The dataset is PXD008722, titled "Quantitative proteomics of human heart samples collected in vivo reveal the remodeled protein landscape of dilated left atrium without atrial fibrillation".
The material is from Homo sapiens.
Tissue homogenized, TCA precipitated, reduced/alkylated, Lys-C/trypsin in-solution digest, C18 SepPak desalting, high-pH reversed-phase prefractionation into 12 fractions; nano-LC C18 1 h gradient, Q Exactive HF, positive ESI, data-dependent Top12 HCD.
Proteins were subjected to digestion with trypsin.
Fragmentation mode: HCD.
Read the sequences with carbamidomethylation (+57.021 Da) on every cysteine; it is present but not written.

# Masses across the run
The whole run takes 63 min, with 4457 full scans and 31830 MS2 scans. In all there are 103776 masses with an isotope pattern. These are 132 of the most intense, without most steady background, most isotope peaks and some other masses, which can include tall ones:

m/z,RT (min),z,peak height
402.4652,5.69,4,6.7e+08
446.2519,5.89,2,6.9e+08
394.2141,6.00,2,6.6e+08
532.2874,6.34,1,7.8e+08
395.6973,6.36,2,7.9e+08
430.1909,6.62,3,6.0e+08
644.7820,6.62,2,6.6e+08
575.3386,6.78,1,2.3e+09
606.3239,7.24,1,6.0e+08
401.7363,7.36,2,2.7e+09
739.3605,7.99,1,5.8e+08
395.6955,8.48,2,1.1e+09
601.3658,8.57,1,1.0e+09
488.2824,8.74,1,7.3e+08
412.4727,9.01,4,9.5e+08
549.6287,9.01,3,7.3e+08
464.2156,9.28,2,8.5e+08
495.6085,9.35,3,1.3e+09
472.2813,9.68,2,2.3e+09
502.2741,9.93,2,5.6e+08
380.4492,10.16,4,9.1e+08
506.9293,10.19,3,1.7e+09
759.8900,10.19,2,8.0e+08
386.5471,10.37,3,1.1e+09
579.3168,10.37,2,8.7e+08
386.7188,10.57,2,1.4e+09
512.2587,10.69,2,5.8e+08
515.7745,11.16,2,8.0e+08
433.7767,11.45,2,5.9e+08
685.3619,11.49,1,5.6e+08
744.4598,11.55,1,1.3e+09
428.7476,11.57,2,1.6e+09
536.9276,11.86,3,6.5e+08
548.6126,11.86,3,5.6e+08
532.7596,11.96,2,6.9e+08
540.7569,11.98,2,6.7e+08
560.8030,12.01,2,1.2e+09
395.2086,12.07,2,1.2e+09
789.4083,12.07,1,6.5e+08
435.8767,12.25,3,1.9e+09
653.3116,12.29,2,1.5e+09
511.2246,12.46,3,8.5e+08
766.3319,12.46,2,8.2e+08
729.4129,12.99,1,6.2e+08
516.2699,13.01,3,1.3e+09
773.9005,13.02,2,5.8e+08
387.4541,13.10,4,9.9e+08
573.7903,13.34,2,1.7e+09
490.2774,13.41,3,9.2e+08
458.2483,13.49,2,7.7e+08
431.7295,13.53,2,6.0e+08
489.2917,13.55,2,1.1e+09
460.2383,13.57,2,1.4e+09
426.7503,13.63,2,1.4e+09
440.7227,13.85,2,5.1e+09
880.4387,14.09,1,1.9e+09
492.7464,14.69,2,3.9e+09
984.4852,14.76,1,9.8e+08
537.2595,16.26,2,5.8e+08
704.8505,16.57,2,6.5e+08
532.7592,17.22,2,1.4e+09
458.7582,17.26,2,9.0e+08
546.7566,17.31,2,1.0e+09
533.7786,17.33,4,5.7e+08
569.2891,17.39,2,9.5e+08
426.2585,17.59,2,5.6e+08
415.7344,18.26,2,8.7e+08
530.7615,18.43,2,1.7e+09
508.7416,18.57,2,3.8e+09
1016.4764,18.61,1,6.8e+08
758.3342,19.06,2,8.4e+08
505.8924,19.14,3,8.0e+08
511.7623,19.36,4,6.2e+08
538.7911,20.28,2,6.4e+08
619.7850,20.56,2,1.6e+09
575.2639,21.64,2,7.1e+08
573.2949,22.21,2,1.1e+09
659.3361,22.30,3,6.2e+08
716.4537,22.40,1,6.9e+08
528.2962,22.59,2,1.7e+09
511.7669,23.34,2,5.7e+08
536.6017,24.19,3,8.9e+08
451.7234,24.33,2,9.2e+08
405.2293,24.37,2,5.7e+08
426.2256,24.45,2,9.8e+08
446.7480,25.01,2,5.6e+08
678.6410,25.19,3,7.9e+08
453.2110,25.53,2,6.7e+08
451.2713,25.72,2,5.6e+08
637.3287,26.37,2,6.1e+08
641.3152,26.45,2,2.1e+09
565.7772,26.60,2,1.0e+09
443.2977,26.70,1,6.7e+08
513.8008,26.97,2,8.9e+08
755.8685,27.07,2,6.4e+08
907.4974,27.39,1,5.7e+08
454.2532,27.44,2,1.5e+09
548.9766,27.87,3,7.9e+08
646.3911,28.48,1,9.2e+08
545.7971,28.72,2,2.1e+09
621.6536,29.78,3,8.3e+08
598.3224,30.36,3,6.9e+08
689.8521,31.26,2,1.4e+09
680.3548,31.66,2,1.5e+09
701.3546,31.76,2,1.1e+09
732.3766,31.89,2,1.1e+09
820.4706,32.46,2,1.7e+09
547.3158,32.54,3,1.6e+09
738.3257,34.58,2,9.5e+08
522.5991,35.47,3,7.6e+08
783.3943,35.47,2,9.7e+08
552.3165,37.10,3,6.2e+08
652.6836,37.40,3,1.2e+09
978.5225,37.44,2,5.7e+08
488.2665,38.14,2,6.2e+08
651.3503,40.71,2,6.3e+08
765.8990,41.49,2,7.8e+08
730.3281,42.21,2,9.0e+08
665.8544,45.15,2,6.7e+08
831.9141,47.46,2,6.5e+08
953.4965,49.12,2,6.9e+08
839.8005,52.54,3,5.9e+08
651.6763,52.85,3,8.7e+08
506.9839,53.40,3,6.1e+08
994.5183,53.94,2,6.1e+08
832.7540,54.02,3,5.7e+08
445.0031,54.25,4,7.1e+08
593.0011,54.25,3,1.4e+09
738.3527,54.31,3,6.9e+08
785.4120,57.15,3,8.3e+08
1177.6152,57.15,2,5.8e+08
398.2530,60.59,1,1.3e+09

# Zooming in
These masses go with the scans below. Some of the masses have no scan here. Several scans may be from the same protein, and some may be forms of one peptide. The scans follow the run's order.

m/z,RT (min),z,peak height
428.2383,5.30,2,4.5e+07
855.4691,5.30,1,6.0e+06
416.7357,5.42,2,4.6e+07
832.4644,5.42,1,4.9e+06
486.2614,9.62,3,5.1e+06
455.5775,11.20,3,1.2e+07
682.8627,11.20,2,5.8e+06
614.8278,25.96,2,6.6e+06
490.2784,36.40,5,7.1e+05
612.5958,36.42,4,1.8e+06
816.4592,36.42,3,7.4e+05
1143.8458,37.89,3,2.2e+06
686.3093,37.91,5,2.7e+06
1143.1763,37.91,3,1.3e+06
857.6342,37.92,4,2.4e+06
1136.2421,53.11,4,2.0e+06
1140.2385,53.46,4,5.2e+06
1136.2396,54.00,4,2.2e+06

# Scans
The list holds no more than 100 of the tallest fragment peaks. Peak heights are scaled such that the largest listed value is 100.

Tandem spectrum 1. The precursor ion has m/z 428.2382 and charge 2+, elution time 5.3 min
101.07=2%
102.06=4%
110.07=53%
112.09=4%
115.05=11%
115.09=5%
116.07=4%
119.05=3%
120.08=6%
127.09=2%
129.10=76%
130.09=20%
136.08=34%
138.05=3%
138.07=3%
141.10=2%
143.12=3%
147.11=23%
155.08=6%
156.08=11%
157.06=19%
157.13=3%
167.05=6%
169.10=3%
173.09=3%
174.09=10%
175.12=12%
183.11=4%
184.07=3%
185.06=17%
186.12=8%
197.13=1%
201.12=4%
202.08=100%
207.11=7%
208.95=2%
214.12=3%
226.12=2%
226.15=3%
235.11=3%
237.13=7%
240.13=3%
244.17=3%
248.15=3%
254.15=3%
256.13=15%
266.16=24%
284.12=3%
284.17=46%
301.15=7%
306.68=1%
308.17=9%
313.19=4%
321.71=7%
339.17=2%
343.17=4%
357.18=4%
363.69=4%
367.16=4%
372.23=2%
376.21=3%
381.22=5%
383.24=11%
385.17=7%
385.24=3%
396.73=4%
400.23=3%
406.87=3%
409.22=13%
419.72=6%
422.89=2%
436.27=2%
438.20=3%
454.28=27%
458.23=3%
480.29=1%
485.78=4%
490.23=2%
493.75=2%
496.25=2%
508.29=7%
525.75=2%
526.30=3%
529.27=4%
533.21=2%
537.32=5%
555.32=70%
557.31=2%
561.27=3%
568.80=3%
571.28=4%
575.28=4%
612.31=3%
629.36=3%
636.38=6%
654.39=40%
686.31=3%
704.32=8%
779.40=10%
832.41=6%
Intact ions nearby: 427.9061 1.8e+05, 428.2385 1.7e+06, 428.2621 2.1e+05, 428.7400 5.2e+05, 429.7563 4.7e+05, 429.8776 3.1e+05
Assignments:
y1+: 147.11
y2+: 284.17
y3+: 383.24
y4+: 454.28
y5+: 555.32
y6+: 654.39
b2+: 202.08
b3+: 301.15
y1-H2O+: 129.10
y1-NH3+: 130.09
y2-H2O+: 266.16
y4-H2O+: 436.27
y5-H2O+: 537.32
y6-H2O+: 636.38
y7-NH3++: 376.21
b2-H2O+: 184.07
b2-NH3+: 185.06
b3-NH3+: 284.12
b4-NH3+: 385.17
a2+: 174.09
p-NH3++: 419.72
int TA-H2O: 155.08
int TA: 173.09
int VT-H2O: 183.11
int NV-CO: 186.12
int VT: 201.12
int NV: 214.12
int VH: 237.13
int AVH: 308.17
int TAVH: 409.22
Imm-H: 110.07
Plausible peptides:
1) SNVTAVHK [0.99]

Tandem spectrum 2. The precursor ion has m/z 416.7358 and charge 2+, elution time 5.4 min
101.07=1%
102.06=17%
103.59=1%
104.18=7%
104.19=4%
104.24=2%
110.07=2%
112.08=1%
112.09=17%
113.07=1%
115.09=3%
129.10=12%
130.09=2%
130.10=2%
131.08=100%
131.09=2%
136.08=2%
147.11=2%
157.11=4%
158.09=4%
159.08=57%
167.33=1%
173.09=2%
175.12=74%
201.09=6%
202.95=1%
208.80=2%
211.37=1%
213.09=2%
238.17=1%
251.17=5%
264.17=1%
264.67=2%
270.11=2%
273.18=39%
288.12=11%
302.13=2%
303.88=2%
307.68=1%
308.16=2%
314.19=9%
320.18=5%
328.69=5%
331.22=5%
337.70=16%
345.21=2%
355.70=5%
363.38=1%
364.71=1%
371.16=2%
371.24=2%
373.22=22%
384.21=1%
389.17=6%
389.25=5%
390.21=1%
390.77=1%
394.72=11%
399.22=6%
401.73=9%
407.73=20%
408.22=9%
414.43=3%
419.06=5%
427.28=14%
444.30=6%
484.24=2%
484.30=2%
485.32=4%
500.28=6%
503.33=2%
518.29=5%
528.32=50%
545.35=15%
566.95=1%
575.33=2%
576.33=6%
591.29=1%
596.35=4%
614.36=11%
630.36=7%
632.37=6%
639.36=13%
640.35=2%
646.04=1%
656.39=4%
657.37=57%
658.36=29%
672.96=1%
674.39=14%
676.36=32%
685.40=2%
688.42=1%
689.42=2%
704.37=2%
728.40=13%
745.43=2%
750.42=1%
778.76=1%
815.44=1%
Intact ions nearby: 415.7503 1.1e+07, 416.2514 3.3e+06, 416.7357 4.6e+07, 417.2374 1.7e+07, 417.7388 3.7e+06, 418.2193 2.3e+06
Assignments:
y1+: 175.12
y2+: 331.22
y3+: 444.30
y4+: 545.35
y4++: 273.18
y5+: 674.39
y5++: 337.70
y6+: 745.43
y6++: 373.22
b2+: 159.08
b3+: 288.12
b4+: 389.17
b6+: 658.36
y1-H2O+: 157.11
y1-NH3+: 158.09
y2-NH3+: 314.19
y3-NH3+: 427.28
y4-NH3+: 528.32
y4-H2O++: 264.17
y4-NH3++: 264.67
y5-H2O+: 656.39
y5-NH3+: 657.37
y5-H2O++: 328.69
y6-NH3+: 728.40
y6-NH3++: 364.71
b3-H2O+: 270.11
b4-H2O+: 371.16
b5-H2O+: 484.24
b6-H2O+: 640.35
a2+: 131.08
a6+: 630.36
p-H2O++: 407.73
p-NH3++: 408.22
int AE-CO: 173.09
int AE: 201.09
int AET: 302.13
int TLR: 371.24
int ETLR: 500.28
Imm-E: 102.06
Imm-R-NH3: 112.09
Plausible peptides:
1) SAETLRR [0.99]

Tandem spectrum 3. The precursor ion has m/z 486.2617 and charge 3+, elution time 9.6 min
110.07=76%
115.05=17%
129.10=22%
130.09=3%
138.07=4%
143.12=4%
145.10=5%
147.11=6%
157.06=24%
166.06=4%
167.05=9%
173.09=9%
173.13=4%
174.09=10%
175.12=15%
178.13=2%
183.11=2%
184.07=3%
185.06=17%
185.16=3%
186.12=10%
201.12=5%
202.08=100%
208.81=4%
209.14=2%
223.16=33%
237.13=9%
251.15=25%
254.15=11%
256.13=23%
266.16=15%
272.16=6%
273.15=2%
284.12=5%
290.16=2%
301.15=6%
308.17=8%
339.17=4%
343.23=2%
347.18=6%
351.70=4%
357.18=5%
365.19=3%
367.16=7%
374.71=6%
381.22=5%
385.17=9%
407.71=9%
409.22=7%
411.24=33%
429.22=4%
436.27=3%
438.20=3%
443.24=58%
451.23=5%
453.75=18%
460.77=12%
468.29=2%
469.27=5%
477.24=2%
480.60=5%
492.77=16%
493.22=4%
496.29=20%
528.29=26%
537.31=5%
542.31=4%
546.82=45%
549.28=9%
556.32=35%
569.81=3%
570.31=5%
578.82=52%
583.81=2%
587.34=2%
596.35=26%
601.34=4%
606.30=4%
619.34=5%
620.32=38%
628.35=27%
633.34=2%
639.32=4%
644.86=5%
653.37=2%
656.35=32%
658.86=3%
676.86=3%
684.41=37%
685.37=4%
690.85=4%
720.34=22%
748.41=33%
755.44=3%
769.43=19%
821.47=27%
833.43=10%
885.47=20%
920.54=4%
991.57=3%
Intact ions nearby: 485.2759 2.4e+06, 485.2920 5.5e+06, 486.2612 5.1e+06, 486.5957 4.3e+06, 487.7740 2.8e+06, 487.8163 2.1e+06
Relative to scan 1, this peptide measures about 601.30 Da heavier. The peaks in common include that scan's b2+ and b3+. Shifted by that mass: that scan's y1+ to 748.41 (y6+ here), y2+ to 885.47 (y7+ here).
Assignments:
y1+: 175.12
y4+: 549.28
y5+: 620.32
y6+: 748.41
y6++: 374.71
y7+: 885.47
y7++: 443.24
y8++: 492.77
y9++: 528.29
y10++: 578.82
y11++: 628.35
y12++: 685.37
b2+: 202.08
b3+: 301.15
y5-CH4SO+: 556.32
y6-CH4SO+: 684.41
y7-CH4SO+: 821.47
y7-CH4SO++: 411.24
y8-CH4SO+: 920.54
y8-CH4SO++: 460.77
y9-CH4SO+: 991.57
y9-CH4SO++: 496.29
y10-CH4SO++: 546.82
y10-H2O++: 569.81
y10-NH3++: 570.31
y11-CH4SO++: 596.35
y11-H2O++: 619.34
y12-CH4SO++: 653.37
y12-NH3++: 676.86
b2-H2O+: 184.07
b2-NH3+: 185.06
b3-NH3+: 284.12
b4-NH3+: 385.17
a2+: 174.09
a3+: 273.15
int TA-CO: 145.10
int TA: 173.09
int VT-CO: 173.13
int VT-H2O: 183.11
int VT: 201.12
int VH-CO: 209.14
int VH: 237.13
int VTA-H2O: 254.15
int HK: 266.16
int VTA: 272.16
int AVH: 308.17
int TAVH: 409.22
int AVHK: 436.27
Imm-H: 110.07
Plausible peptides:
1) SNVTAVHKANIM[Oxidation]R [0.99]

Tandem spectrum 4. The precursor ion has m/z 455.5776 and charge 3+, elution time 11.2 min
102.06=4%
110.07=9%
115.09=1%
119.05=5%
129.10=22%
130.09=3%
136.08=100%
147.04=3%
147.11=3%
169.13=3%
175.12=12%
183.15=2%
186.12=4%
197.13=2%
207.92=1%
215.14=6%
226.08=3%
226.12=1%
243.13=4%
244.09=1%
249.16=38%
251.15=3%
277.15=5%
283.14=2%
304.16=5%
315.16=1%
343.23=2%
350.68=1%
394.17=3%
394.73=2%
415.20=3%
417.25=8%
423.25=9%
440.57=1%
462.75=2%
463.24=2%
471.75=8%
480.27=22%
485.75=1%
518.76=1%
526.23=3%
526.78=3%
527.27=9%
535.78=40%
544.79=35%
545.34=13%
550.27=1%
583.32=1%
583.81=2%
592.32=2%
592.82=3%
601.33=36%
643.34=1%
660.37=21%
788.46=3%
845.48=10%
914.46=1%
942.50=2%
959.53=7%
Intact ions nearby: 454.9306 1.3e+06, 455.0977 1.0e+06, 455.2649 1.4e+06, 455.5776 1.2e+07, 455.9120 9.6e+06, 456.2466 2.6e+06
Assignments:
y1+: 175.12
y2+: 304.16
y3+: 417.25
y4+: 545.34
y5+: 660.37
y6+: 788.46
y6++: 394.73
y7+: 845.48
y7++: 423.25
y8+: 959.53
y8++: 480.27
y9++: 544.79
y10++: 601.33
b2+: 277.15
y5-NH3+: 643.34
y8-NH3+: 942.50
y8-NH3++: 471.75
y9-H2O++: 535.78
y10-H2O++: 592.32
y10-NH3++: 592.82
a2+: 249.16
int GK: 186.12
int LE-CO: 215.14
int EN-H2O: 226.08
int LE: 243.13
int EN: 244.09
Imm-E: 102.06
Imm-Y: 136.08
Plausible peptides:
1) YLENGKDKLER [0.99]

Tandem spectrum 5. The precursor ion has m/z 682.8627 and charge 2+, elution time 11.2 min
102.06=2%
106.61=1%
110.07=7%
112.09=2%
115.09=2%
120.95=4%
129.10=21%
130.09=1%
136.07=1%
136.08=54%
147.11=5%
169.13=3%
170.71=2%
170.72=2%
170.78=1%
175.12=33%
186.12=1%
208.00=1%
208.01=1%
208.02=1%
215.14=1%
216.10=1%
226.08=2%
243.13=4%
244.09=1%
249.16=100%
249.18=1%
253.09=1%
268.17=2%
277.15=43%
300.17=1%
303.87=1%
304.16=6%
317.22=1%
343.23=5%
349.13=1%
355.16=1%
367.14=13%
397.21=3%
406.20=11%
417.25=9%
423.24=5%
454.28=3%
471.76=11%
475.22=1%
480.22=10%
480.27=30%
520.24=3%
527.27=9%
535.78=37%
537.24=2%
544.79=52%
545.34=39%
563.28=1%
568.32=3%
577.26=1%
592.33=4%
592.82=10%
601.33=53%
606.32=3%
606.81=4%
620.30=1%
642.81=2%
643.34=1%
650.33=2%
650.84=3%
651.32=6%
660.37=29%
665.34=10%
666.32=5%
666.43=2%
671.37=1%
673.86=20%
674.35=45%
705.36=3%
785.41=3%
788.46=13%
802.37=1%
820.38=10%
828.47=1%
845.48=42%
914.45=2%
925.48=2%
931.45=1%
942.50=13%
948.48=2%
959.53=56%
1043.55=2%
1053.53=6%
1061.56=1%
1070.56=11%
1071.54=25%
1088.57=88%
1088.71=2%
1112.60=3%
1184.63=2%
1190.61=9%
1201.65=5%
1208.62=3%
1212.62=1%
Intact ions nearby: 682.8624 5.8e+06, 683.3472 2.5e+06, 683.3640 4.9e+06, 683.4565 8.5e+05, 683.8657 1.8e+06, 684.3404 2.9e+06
The same neutral mass as scan 4, at another charge and at about the same time. Shared peaks include that scan's y5+, y6+, y7+, y7++, y8+, y8++, y9++ and y10++.
Assignments:
y1+: 175.12
y2+: 304.16
y3+: 417.25
y4+: 545.34
y5+: 660.37
y6+: 788.46
y7+: 845.48
y7++: 423.24
y8+: 959.53
y8++: 480.27
y9+: 1088.57
y9++: 544.79
y10+: 1201.65
y10++: 601.33
b2+: 277.15
b3+: 406.20
b4+: 520.24
b5+: 577.26
b6+: 705.36
b7+: 820.38
b8+: 948.48
b9+: 1061.56
b10+: 1190.61
y5-NH3+: 643.34
y8-NH3+: 942.50
y8-NH3++: 471.76
y9-H2O+: 1070.56
y9-NH3+: 1071.54
y9-H2O++: 535.78
y10-NH3+: 1184.63
y10-H2O++: 592.33
y10-NH3++: 592.82
b7-H2O+: 802.37
b8-NH3+: 931.45
b9-H2O+: 1043.55
a2+: 249.16
p-H2O++: 673.86
p-NH3++: 674.35
int GK: 186.12
int LE-CO: 215.14
int EN-CO: 216.10
int EN-H2O: 226.08
int LE: 243.13
int EN: 244.09
int NGK: 300.17
Imm-E: 102.06
Imm-R-NH3: 112.09
Imm-Y: 136.08
Plausible peptides:
1) YLENGKDKLER [0.99]

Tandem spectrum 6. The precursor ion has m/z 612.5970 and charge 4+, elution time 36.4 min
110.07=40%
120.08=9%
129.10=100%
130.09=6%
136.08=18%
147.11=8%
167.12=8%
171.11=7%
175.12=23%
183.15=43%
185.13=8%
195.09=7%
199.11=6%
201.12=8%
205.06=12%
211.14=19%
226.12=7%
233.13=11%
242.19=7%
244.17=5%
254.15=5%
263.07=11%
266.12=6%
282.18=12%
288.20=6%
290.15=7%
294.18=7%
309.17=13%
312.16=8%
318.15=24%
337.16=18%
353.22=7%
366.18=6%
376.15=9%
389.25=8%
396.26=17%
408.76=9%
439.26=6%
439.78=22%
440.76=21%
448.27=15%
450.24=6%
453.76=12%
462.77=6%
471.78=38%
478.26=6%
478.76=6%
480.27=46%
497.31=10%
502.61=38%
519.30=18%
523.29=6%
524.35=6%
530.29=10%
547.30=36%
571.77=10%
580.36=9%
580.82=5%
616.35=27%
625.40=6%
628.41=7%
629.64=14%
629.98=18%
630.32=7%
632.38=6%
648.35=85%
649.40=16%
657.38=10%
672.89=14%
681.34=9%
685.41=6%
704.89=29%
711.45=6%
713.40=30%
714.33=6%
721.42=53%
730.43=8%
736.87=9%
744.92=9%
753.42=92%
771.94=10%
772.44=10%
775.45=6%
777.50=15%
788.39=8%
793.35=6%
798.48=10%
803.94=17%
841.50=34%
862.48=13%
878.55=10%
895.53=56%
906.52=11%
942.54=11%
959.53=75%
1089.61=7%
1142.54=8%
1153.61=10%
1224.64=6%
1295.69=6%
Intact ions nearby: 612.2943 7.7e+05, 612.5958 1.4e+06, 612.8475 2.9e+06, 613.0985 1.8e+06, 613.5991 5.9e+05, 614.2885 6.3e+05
Assignments:
y1+: 175.12
y2+: 288.20
y5+: 628.41
y6+: 775.45
y7+: 862.48
y8+: 959.53
y8++: 480.27
y10+: 1153.61
y12+: 1295.69
y12++: 648.35
y13++: 704.89
y14++: 753.42
y14+++: 502.61
y15++: 803.94
b2+: 205.06
b3+: 318.15
b7+: 713.40
b8+: 841.50
b9+: 942.54
b9++: 471.78
b15++: 744.92
y6-CH4SO+: 711.45
y7-CH4SO+: 798.48
y8-CH4SO+: 895.53
y8-CH4SO++: 448.27
y10-CH4SO+: 1089.61
y12-CH4SO++: 616.35
y13-CH4SO++: 672.89
y14-CH4SO++: 721.42
y15-CH4SO++: 771.94
b3-CH4SO+: 254.15
b5-CH4SO+: 439.26
b7-CH4SO+: 649.40
b8-CH4SO+: 777.50
b9-CH4SO+: 878.55
b9-H2O++: 462.77
a3+: 290.15
a7+: 685.41
int GL: 171.11
int PL-CO: 183.15
int IA: 185.13
int GH: 195.09
int TP: 199.11
int PL: 211.14
int LK: 242.19
int AGH: 266.12
int PIA: 282.18
int AAGH: 337.16
int PIAA: 353.22
int LKGP: 396.26
int PIAAGH: 547.30
Imm-H: 110.07
y15-CH4SO++ 13C: 772.44
Plausible peptides:
1) M[Oxidation]GLKGPLKTPIAAGHPSM[Oxidation]NLLLR [0.99]

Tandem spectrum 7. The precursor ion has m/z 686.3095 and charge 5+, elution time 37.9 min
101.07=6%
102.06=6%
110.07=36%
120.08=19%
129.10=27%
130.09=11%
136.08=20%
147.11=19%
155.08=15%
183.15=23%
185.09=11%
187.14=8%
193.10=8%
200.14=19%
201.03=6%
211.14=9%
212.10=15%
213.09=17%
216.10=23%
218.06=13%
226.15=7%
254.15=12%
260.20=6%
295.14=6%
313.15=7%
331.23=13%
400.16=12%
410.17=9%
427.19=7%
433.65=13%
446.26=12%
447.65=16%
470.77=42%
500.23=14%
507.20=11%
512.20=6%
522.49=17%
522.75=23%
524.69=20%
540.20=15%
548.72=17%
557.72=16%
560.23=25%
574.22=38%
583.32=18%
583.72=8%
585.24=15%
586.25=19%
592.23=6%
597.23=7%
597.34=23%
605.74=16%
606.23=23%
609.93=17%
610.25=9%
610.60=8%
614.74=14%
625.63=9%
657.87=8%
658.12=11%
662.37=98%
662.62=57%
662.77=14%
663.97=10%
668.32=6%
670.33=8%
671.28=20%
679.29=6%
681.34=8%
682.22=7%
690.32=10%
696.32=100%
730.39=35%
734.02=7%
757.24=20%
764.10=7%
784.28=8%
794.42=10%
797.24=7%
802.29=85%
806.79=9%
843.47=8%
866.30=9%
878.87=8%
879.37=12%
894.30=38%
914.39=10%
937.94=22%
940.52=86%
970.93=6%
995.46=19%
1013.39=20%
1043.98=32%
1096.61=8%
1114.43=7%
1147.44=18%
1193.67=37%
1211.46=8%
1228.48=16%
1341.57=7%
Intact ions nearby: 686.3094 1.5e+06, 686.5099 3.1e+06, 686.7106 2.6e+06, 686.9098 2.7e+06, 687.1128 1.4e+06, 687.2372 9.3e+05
Assignments:
y1+: 147.11
y2+: 260.20
y3+: 331.23
y4+: 446.26
y5+: 583.32
y6+: 730.39
y7+: 843.47
y8+: 940.52
y8++: 470.77
y10+: 1096.61
y11+: 1193.67
y11++: 597.34
y16++: 937.94
y16+++: 625.63
y17++: 995.46
y17+++: 663.97
y18++: 1043.98
y18+++: 696.32
y19+++: 734.02
b2+: 218.06
b5+: 540.20
b7+: 802.29
b9+: 1013.39
b9++: 507.20
b10+: 1114.43
b10++: 557.72
b11+: 1228.48
b11++: 614.74
b12+: 1341.57
b12++: 671.28
y1-H2O+: 129.10
y1-NH3+: 130.09
b7-H2O+: 784.28
b10-H2O++: 548.72
b11-NH3+: 1211.46
b11-H2O++: 605.74
b11-NH3++: 606.23
b12-NH3++: 662.77
a5+: 512.20
int PG: 155.08
int LP-CO: 183.15
int DP-CO: 185.09
int LP: 211.14
int PN: 212.10
int DP: 213.09
int NT: 216.10
int PGV: 254.15
int PNT-H2O: 295.14
int PNT: 313.15
int HFD: 400.16
int PNTN: 427.19
int PIFHDA: 681.34
int PDSCCH: 757.24
Imm-Q: 101.07
Imm-H: 110.07
Imm-F: 120.08
Plausible peptides:
1) GCGQHFDPNTNLPDSCCHHPGVPIFHDALK [0.99]

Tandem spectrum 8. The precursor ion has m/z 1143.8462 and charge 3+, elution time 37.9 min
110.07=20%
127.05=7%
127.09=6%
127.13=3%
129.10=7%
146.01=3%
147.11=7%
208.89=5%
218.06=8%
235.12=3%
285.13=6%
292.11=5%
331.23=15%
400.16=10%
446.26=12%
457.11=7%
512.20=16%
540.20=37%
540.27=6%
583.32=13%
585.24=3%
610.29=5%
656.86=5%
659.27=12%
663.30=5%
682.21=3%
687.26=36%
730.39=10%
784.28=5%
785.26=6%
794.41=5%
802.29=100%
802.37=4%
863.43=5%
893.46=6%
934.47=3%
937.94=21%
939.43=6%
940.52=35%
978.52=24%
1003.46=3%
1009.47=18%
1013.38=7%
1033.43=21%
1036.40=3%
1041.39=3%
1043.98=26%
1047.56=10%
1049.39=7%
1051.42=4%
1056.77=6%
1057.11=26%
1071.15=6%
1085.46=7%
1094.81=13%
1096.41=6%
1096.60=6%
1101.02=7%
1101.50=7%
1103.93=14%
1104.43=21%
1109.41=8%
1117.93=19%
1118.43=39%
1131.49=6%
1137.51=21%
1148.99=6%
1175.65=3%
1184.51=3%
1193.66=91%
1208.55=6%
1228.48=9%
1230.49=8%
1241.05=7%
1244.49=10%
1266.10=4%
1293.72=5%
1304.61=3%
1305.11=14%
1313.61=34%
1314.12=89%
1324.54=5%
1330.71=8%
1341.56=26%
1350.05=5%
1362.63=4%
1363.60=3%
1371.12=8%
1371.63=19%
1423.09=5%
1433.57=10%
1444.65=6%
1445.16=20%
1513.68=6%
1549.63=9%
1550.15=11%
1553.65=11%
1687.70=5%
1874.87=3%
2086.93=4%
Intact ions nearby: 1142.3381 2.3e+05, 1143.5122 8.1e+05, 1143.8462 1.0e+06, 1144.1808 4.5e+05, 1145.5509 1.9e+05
Assignments:
y1+: 147.11
y3+: 331.23
y4+: 446.26
y5+: 583.32
y6+: 730.39
y8+: 940.52
y10+: 1096.60
y11+: 1193.66
y12+: 1330.71
y16+: 1874.87
y16++: 937.94
y18+: 2086.93
y18++: 1043.98
y23++: 1313.61
y24++: 1371.12
y25++: 1444.65
b2+: 218.06
b5+: 540.20
b6+: 687.26
b7+: 802.29
b9+: 1013.38
b11+: 1228.48
b12+: 1341.56
b14+: 1553.65
b18++: 1049.39
b19++: 1117.93
b22++: 1244.49
b25++: 1423.09
y1-H2O+: 129.10
y11-H2O+: 1175.65
y12-H2O++: 656.86
y23-H2O++: 1304.61
y23-NH3++: 1305.11
y24-NH3++: 1362.63
b7-H2O+: 784.28
b7-NH3+: 785.26
b10-H2O+: 1096.41
b12-NH3+: 1324.54
b19-NH3++: 1109.41
a5+: 512.20
a6+: 659.27
p-NH3+++: 1137.51
int HP: 235.12
int HF: 285.13
int HFD: 400.16
int PNTNL: 540.27
int PIFHD: 610.29
Imm-H: 110.07
b19++ 13C: 1118.43
y23++ 13C: 1314.12
y24++ 13C: 1371.63
y25++ 13C: 1445.16
Plausible peptides:
1) GCGQHFDPNTNLPDSCCHHPGVPIFHDALK with an M+2 precursor [0.99]

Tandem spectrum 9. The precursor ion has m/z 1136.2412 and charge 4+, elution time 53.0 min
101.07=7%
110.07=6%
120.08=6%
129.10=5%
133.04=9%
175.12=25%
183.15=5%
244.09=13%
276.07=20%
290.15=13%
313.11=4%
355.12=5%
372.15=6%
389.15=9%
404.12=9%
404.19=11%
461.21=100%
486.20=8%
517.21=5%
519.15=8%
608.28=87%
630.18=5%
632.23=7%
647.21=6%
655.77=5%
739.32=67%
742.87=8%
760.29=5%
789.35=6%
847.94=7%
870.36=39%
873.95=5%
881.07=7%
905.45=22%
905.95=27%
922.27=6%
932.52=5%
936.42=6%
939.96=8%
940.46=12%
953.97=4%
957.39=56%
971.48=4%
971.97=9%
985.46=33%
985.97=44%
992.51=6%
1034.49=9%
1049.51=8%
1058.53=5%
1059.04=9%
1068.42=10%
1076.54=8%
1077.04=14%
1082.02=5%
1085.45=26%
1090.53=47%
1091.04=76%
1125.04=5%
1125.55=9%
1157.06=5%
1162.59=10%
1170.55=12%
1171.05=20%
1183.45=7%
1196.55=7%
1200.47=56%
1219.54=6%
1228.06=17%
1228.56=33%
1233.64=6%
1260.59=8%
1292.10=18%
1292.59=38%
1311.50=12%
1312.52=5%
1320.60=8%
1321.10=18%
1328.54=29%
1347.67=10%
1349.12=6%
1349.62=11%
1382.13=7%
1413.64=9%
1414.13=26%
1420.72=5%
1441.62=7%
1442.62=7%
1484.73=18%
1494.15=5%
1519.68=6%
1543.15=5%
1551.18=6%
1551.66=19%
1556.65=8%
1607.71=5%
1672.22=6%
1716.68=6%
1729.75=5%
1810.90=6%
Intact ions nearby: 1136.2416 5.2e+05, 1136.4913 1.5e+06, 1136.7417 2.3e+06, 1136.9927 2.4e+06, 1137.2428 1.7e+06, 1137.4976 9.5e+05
Assignments:
y1+: 175.12
y2+: 290.15
y3+: 404.19
y4+: 461.21
y5+: 608.28
y6+: 739.32
y7+: 870.36
y8+: 957.39
y9+: 1085.45
y10+: 1200.47
y11+: 1328.54
y12+: 1441.62
y13+: 1556.65
y14+: 1716.68
b7+: 789.35
b8+: 936.42
b9+: 1049.51
b10+: 1162.59
b11+: 1233.64
b12+: 1347.67
b13+: 1484.73
b13++: 742.87
b15++: 847.94
b16++: 905.45
b17++: 985.46
b19++: 1090.53
b20++: 1170.55
b21++: 1228.06
b22++: 1292.10
b23++: 1320.60
b24++: 1349.12
b25++: 1413.64
b27++: 1551.18
b28++: 1607.71
y9-NH3+: 1068.42
y10-NH3+: 1183.45
y11-NH3+: 1311.50
y11-H2O++: 655.77
b19-NH3++: 1082.02
int DQ: 244.09
int DC: 276.07
int QDQ: 372.15
int LDC: 389.15
int CDQ: 404.12
int PLDC: 486.20
int ICDQ: 517.21
Imm-Q: 101.07
Imm-H: 110.07
Imm-F: 120.08
Imm-C(cam): 133.04
b16++ 13C: 905.95
b17++ 13C: 985.97
b19++ 13C: 1091.04
b20++ 13C: 1171.05
b21++ 13C: 1228.56
b22++ 13C: 1292.59
b23++ 13C: 1321.10
b24++ 13C: 1349.62
b25++ 13C: 1414.13
y12+ 13C: 1442.62
Plausible peptides:
1) AREGVM[Oxidation]EFLLANHPLDCPICDQGGECDLQDQSMMFGNDR [0.99]

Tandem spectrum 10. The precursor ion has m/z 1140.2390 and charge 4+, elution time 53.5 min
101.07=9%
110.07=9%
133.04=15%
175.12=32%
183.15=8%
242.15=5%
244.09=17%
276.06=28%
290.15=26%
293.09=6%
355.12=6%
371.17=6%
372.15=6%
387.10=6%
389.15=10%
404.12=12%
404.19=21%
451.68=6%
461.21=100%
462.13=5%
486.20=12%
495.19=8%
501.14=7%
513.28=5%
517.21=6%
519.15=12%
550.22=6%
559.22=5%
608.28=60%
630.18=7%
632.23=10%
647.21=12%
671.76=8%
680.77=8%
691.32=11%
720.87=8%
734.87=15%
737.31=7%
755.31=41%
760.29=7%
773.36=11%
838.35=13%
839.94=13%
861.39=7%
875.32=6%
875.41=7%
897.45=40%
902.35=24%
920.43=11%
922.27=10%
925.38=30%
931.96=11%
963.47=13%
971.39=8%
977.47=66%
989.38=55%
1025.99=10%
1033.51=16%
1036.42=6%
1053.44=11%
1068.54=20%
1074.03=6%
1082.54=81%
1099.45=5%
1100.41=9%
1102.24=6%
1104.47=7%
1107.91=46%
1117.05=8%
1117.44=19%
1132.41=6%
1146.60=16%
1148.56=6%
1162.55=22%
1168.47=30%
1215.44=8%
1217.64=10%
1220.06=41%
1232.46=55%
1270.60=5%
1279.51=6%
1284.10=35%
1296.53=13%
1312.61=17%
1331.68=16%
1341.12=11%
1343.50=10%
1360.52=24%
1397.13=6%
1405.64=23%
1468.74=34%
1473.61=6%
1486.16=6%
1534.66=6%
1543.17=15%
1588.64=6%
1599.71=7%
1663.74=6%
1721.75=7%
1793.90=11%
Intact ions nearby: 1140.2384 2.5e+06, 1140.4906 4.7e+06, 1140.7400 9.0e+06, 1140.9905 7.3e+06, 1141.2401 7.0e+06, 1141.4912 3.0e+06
Relative to scan 9, the neutral mass is about 15.99 Da heavier. Recurring here: scan 9's y1+, y2+, y3+, y4+ and y5+. Shifted by that mass: scan 9's y6+ to 755.31.
Assignments:
y1+: 175.12
y2+: 290.15
y3+: 404.19
y4+: 461.21
y5+: 608.28
y6+: 755.31
y7+: 902.35
y7++: 451.68
y8+: 989.38
y8++: 495.19
y9+: 1117.44
y9++: 559.22
y10+: 1232.46
y11+: 1360.52
y11++: 680.77
y12+: 1473.61
y12++: 737.31
y13+: 1588.64
b5+: 513.28
b7+: 773.36
b8+: 920.43
b9+: 1033.51
b10+: 1146.60
b11+: 1217.64
b12+: 1331.68
b13+: 1468.74
b13++: 734.87
b15++: 839.94
b16+: 1793.90
b16++: 897.45
b17++: 977.47
b18++: 1025.99
b19++: 1082.54
b20++: 1162.55
b21++: 1220.06
b22++: 1284.10
b23++: 1312.61
b23+++: 875.41
b24++: 1341.12
b25++: 1405.64
b27++: 1543.17
b28++: 1599.71
b29++: 1663.74
y6-CH4SO+: 691.32
y7-CH4SO+: 838.35
y8-CH4SO+: 925.38
y9-CH4SO+: 1053.44
y9-NH3+: 1100.41
y9-H2O++: 550.22
y10-CH4SO+: 1168.47
y10-NH3+: 1215.44
y11-CH4SO+: 1296.53
y11-NH3+: 1343.50
y11-H2O++: 671.76
b19-NH3++: 1074.03
b25-NH3++: 1397.13
b27-NH3++: 1534.66
int LQ: 242.15
int DQ: 244.09
int DC: 276.06
int CPI: 371.17
int QDQ: 372.15
int LDC: 389.15
int CDQ: 404.12
int GECD: 462.13
int PLDC: 486.20
int ICDQ: 517.21
Imm-Q: 101.07
Imm-H: 110.07
Imm-C(cam): 133.04
Plausible peptides:
1) AREGVMEFLLANHPLDCPICDQGGECDLQDQSM[Oxidation]M[Oxidation]FGNDR [0.99]

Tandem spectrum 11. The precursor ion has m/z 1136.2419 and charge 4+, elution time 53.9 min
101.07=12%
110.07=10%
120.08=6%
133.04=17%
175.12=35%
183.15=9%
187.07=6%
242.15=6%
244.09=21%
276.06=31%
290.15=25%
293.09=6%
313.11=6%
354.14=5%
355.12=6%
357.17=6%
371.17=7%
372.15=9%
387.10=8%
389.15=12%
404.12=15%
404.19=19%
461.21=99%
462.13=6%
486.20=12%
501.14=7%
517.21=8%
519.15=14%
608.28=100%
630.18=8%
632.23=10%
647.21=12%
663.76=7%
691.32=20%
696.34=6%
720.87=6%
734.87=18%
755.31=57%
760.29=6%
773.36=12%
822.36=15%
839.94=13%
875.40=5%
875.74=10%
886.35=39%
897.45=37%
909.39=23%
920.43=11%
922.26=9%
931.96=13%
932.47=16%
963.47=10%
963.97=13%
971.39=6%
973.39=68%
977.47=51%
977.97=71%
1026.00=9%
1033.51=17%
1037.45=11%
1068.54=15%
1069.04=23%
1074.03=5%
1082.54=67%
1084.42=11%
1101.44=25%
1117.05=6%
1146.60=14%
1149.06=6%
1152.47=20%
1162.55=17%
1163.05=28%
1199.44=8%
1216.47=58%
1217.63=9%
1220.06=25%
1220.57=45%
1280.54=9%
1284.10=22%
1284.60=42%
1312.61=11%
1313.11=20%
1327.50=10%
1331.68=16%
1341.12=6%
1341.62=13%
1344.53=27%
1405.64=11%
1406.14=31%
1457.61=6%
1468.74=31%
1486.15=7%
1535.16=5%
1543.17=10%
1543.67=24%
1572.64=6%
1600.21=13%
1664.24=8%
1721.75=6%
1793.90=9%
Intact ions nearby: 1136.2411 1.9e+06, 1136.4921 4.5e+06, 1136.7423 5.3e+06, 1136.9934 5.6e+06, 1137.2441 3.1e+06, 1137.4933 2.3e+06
Same precursor as scan 9. A modification may sit on another residue here, which would move the fragments between the two sites. Shared peaks include scan 9's y1+, y2+, y3+, y4+ and y5+.
Assignments:
y1+: 175.12
y2+: 290.15
y3+: 404.19
y4+: 461.21
y5+: 608.28
y6+: 755.31
y7+: 886.35
y8+: 973.39
y9+: 1101.44
y10+: 1216.47
y11+: 1344.53
y12+: 1457.61
y13+: 1572.64
b7+: 773.36
b8+: 920.43
b9+: 1033.51
b10+: 1146.60
b11+: 1217.63
b12+: 1331.68
b13+: 1468.74
b13++: 734.87
b15++: 839.94
b16+: 1793.90
b16++: 897.45
b17++: 977.47
b18++: 1026.00
b19++: 1082.54
b20++: 1162.55
b21++: 1220.06
b22++: 1284.10
b23++: 1312.61
b23+++: 875.40
b24++: 1341.12
b25++: 1405.64
b27++: 1543.17
y6-CH4SO+: 691.32
y7-CH4SO+: 822.36
y8-CH4SO+: 909.39
y9-CH4SO+: 1037.45
y9-NH3+: 1084.42
y10-CH4SO+: 1152.47
y10-NH3+: 1199.44
y11-CH4SO+: 1280.54
y11-NH3+: 1327.50
y11-H2O++: 663.76
b19-NH3++: 1074.03
int EG: 187.07
int LQ: 242.15
int DQ: 244.09
int DC: 276.06
int DLQ: 357.17
int CPI: 371.17
int QDQ: 372.15
int LDC: 389.15
int CDQ: 404.12
int GECD: 462.13
int PLDC: 486.20
int ICDQ: 517.21
int PLDCPI: 696.34
Imm-Q: 101.07
Imm-H: 110.07
Imm-F: 120.08
Imm-C(cam): 133.04
b23+++ 13C: 875.74
b17++ 13C: 977.97
b20++ 13C: 1163.05
b21++ 13C: 1220.57
b22++ 13C: 1284.60
b23++ 13C: 1313.11
b24++ 13C: 1341.62
b25++ 13C: 1406.14
b27++ 13C: 1543.67
Plausible peptides:
1) AREGVMEFLLANHPLDCPICDQGGECDLQDQSMM[Oxidation]FGNDR [0.95]

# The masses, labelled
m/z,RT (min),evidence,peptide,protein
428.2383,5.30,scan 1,SNVTAVHK,IDH3A
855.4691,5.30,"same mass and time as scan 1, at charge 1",SNVTAVHK,IDH3A
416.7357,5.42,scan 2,SAETLRR,ITGB1BP2
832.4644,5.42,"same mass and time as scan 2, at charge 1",SAETLRR,ITGB1BP2
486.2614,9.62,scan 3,SNVTAVHKANIM[Oxidation]R,IDH3A
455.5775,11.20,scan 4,YLENGKDKLER,HLA-B
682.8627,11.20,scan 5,YLENGKDKLER,HLA-B
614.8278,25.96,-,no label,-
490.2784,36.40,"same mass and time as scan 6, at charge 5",M[Oxidation]GLKGPLKTPIAAGHPSM[Oxidation]NLLLR,IDH3A
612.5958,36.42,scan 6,M[Oxidation]GLKGPLKTPIAAGHPSM[Oxidation]NLLLR,IDH3A
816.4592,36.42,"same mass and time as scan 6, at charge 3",M[Oxidation]GLKGPLKTPIAAGHPSM[Oxidation]NLLLR,IDH3A
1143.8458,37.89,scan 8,GCGQHFDPNTNLPDSCCHHPGVPIFHDALK with an M+2 precursor,ITGB1BP2
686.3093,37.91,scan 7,GCGQHFDPNTNLPDSCCHHPGVPIFHDALK,ITGB1BP2
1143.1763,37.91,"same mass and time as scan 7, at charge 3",GCGQHFDPNTNLPDSCCHHPGVPIFHDALK,ITGB1BP2
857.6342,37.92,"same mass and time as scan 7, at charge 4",GCGQHFDPNTNLPDSCCHHPGVPIFHDALK,ITGB1BP2
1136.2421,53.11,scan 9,AREGVM[Oxidation]EFLLANHPLDCPICDQGGECDLQDQSMMFGNDR,NDUFS1
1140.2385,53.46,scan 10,AREGVMEFLLANHPLDCPICDQGGECDLQDQSM[Oxidation]M[Oxidation]FGNDR,NDUFS1
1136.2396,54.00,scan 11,AREGVMEFLLANHPLDCPICDQGGECDLQDQSMM[Oxidation]FGNDR,NDUFS1

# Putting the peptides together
- Scans 1, 3 and 6: 3 peptides of Isocitrate dehydrogenase [NAD] subunit alpha, mitochondrial (IDH3A, P50213). These scans cover residues 93-115 and 193-205 of its 366 residues.
- Scans 2, 7 and 8: 2 peptides of Integrin beta-1-binding protein 2 (ITGB1BP2, Q9UKP3). These scans cover residues 9-38 and 96-102 of its 347 residues.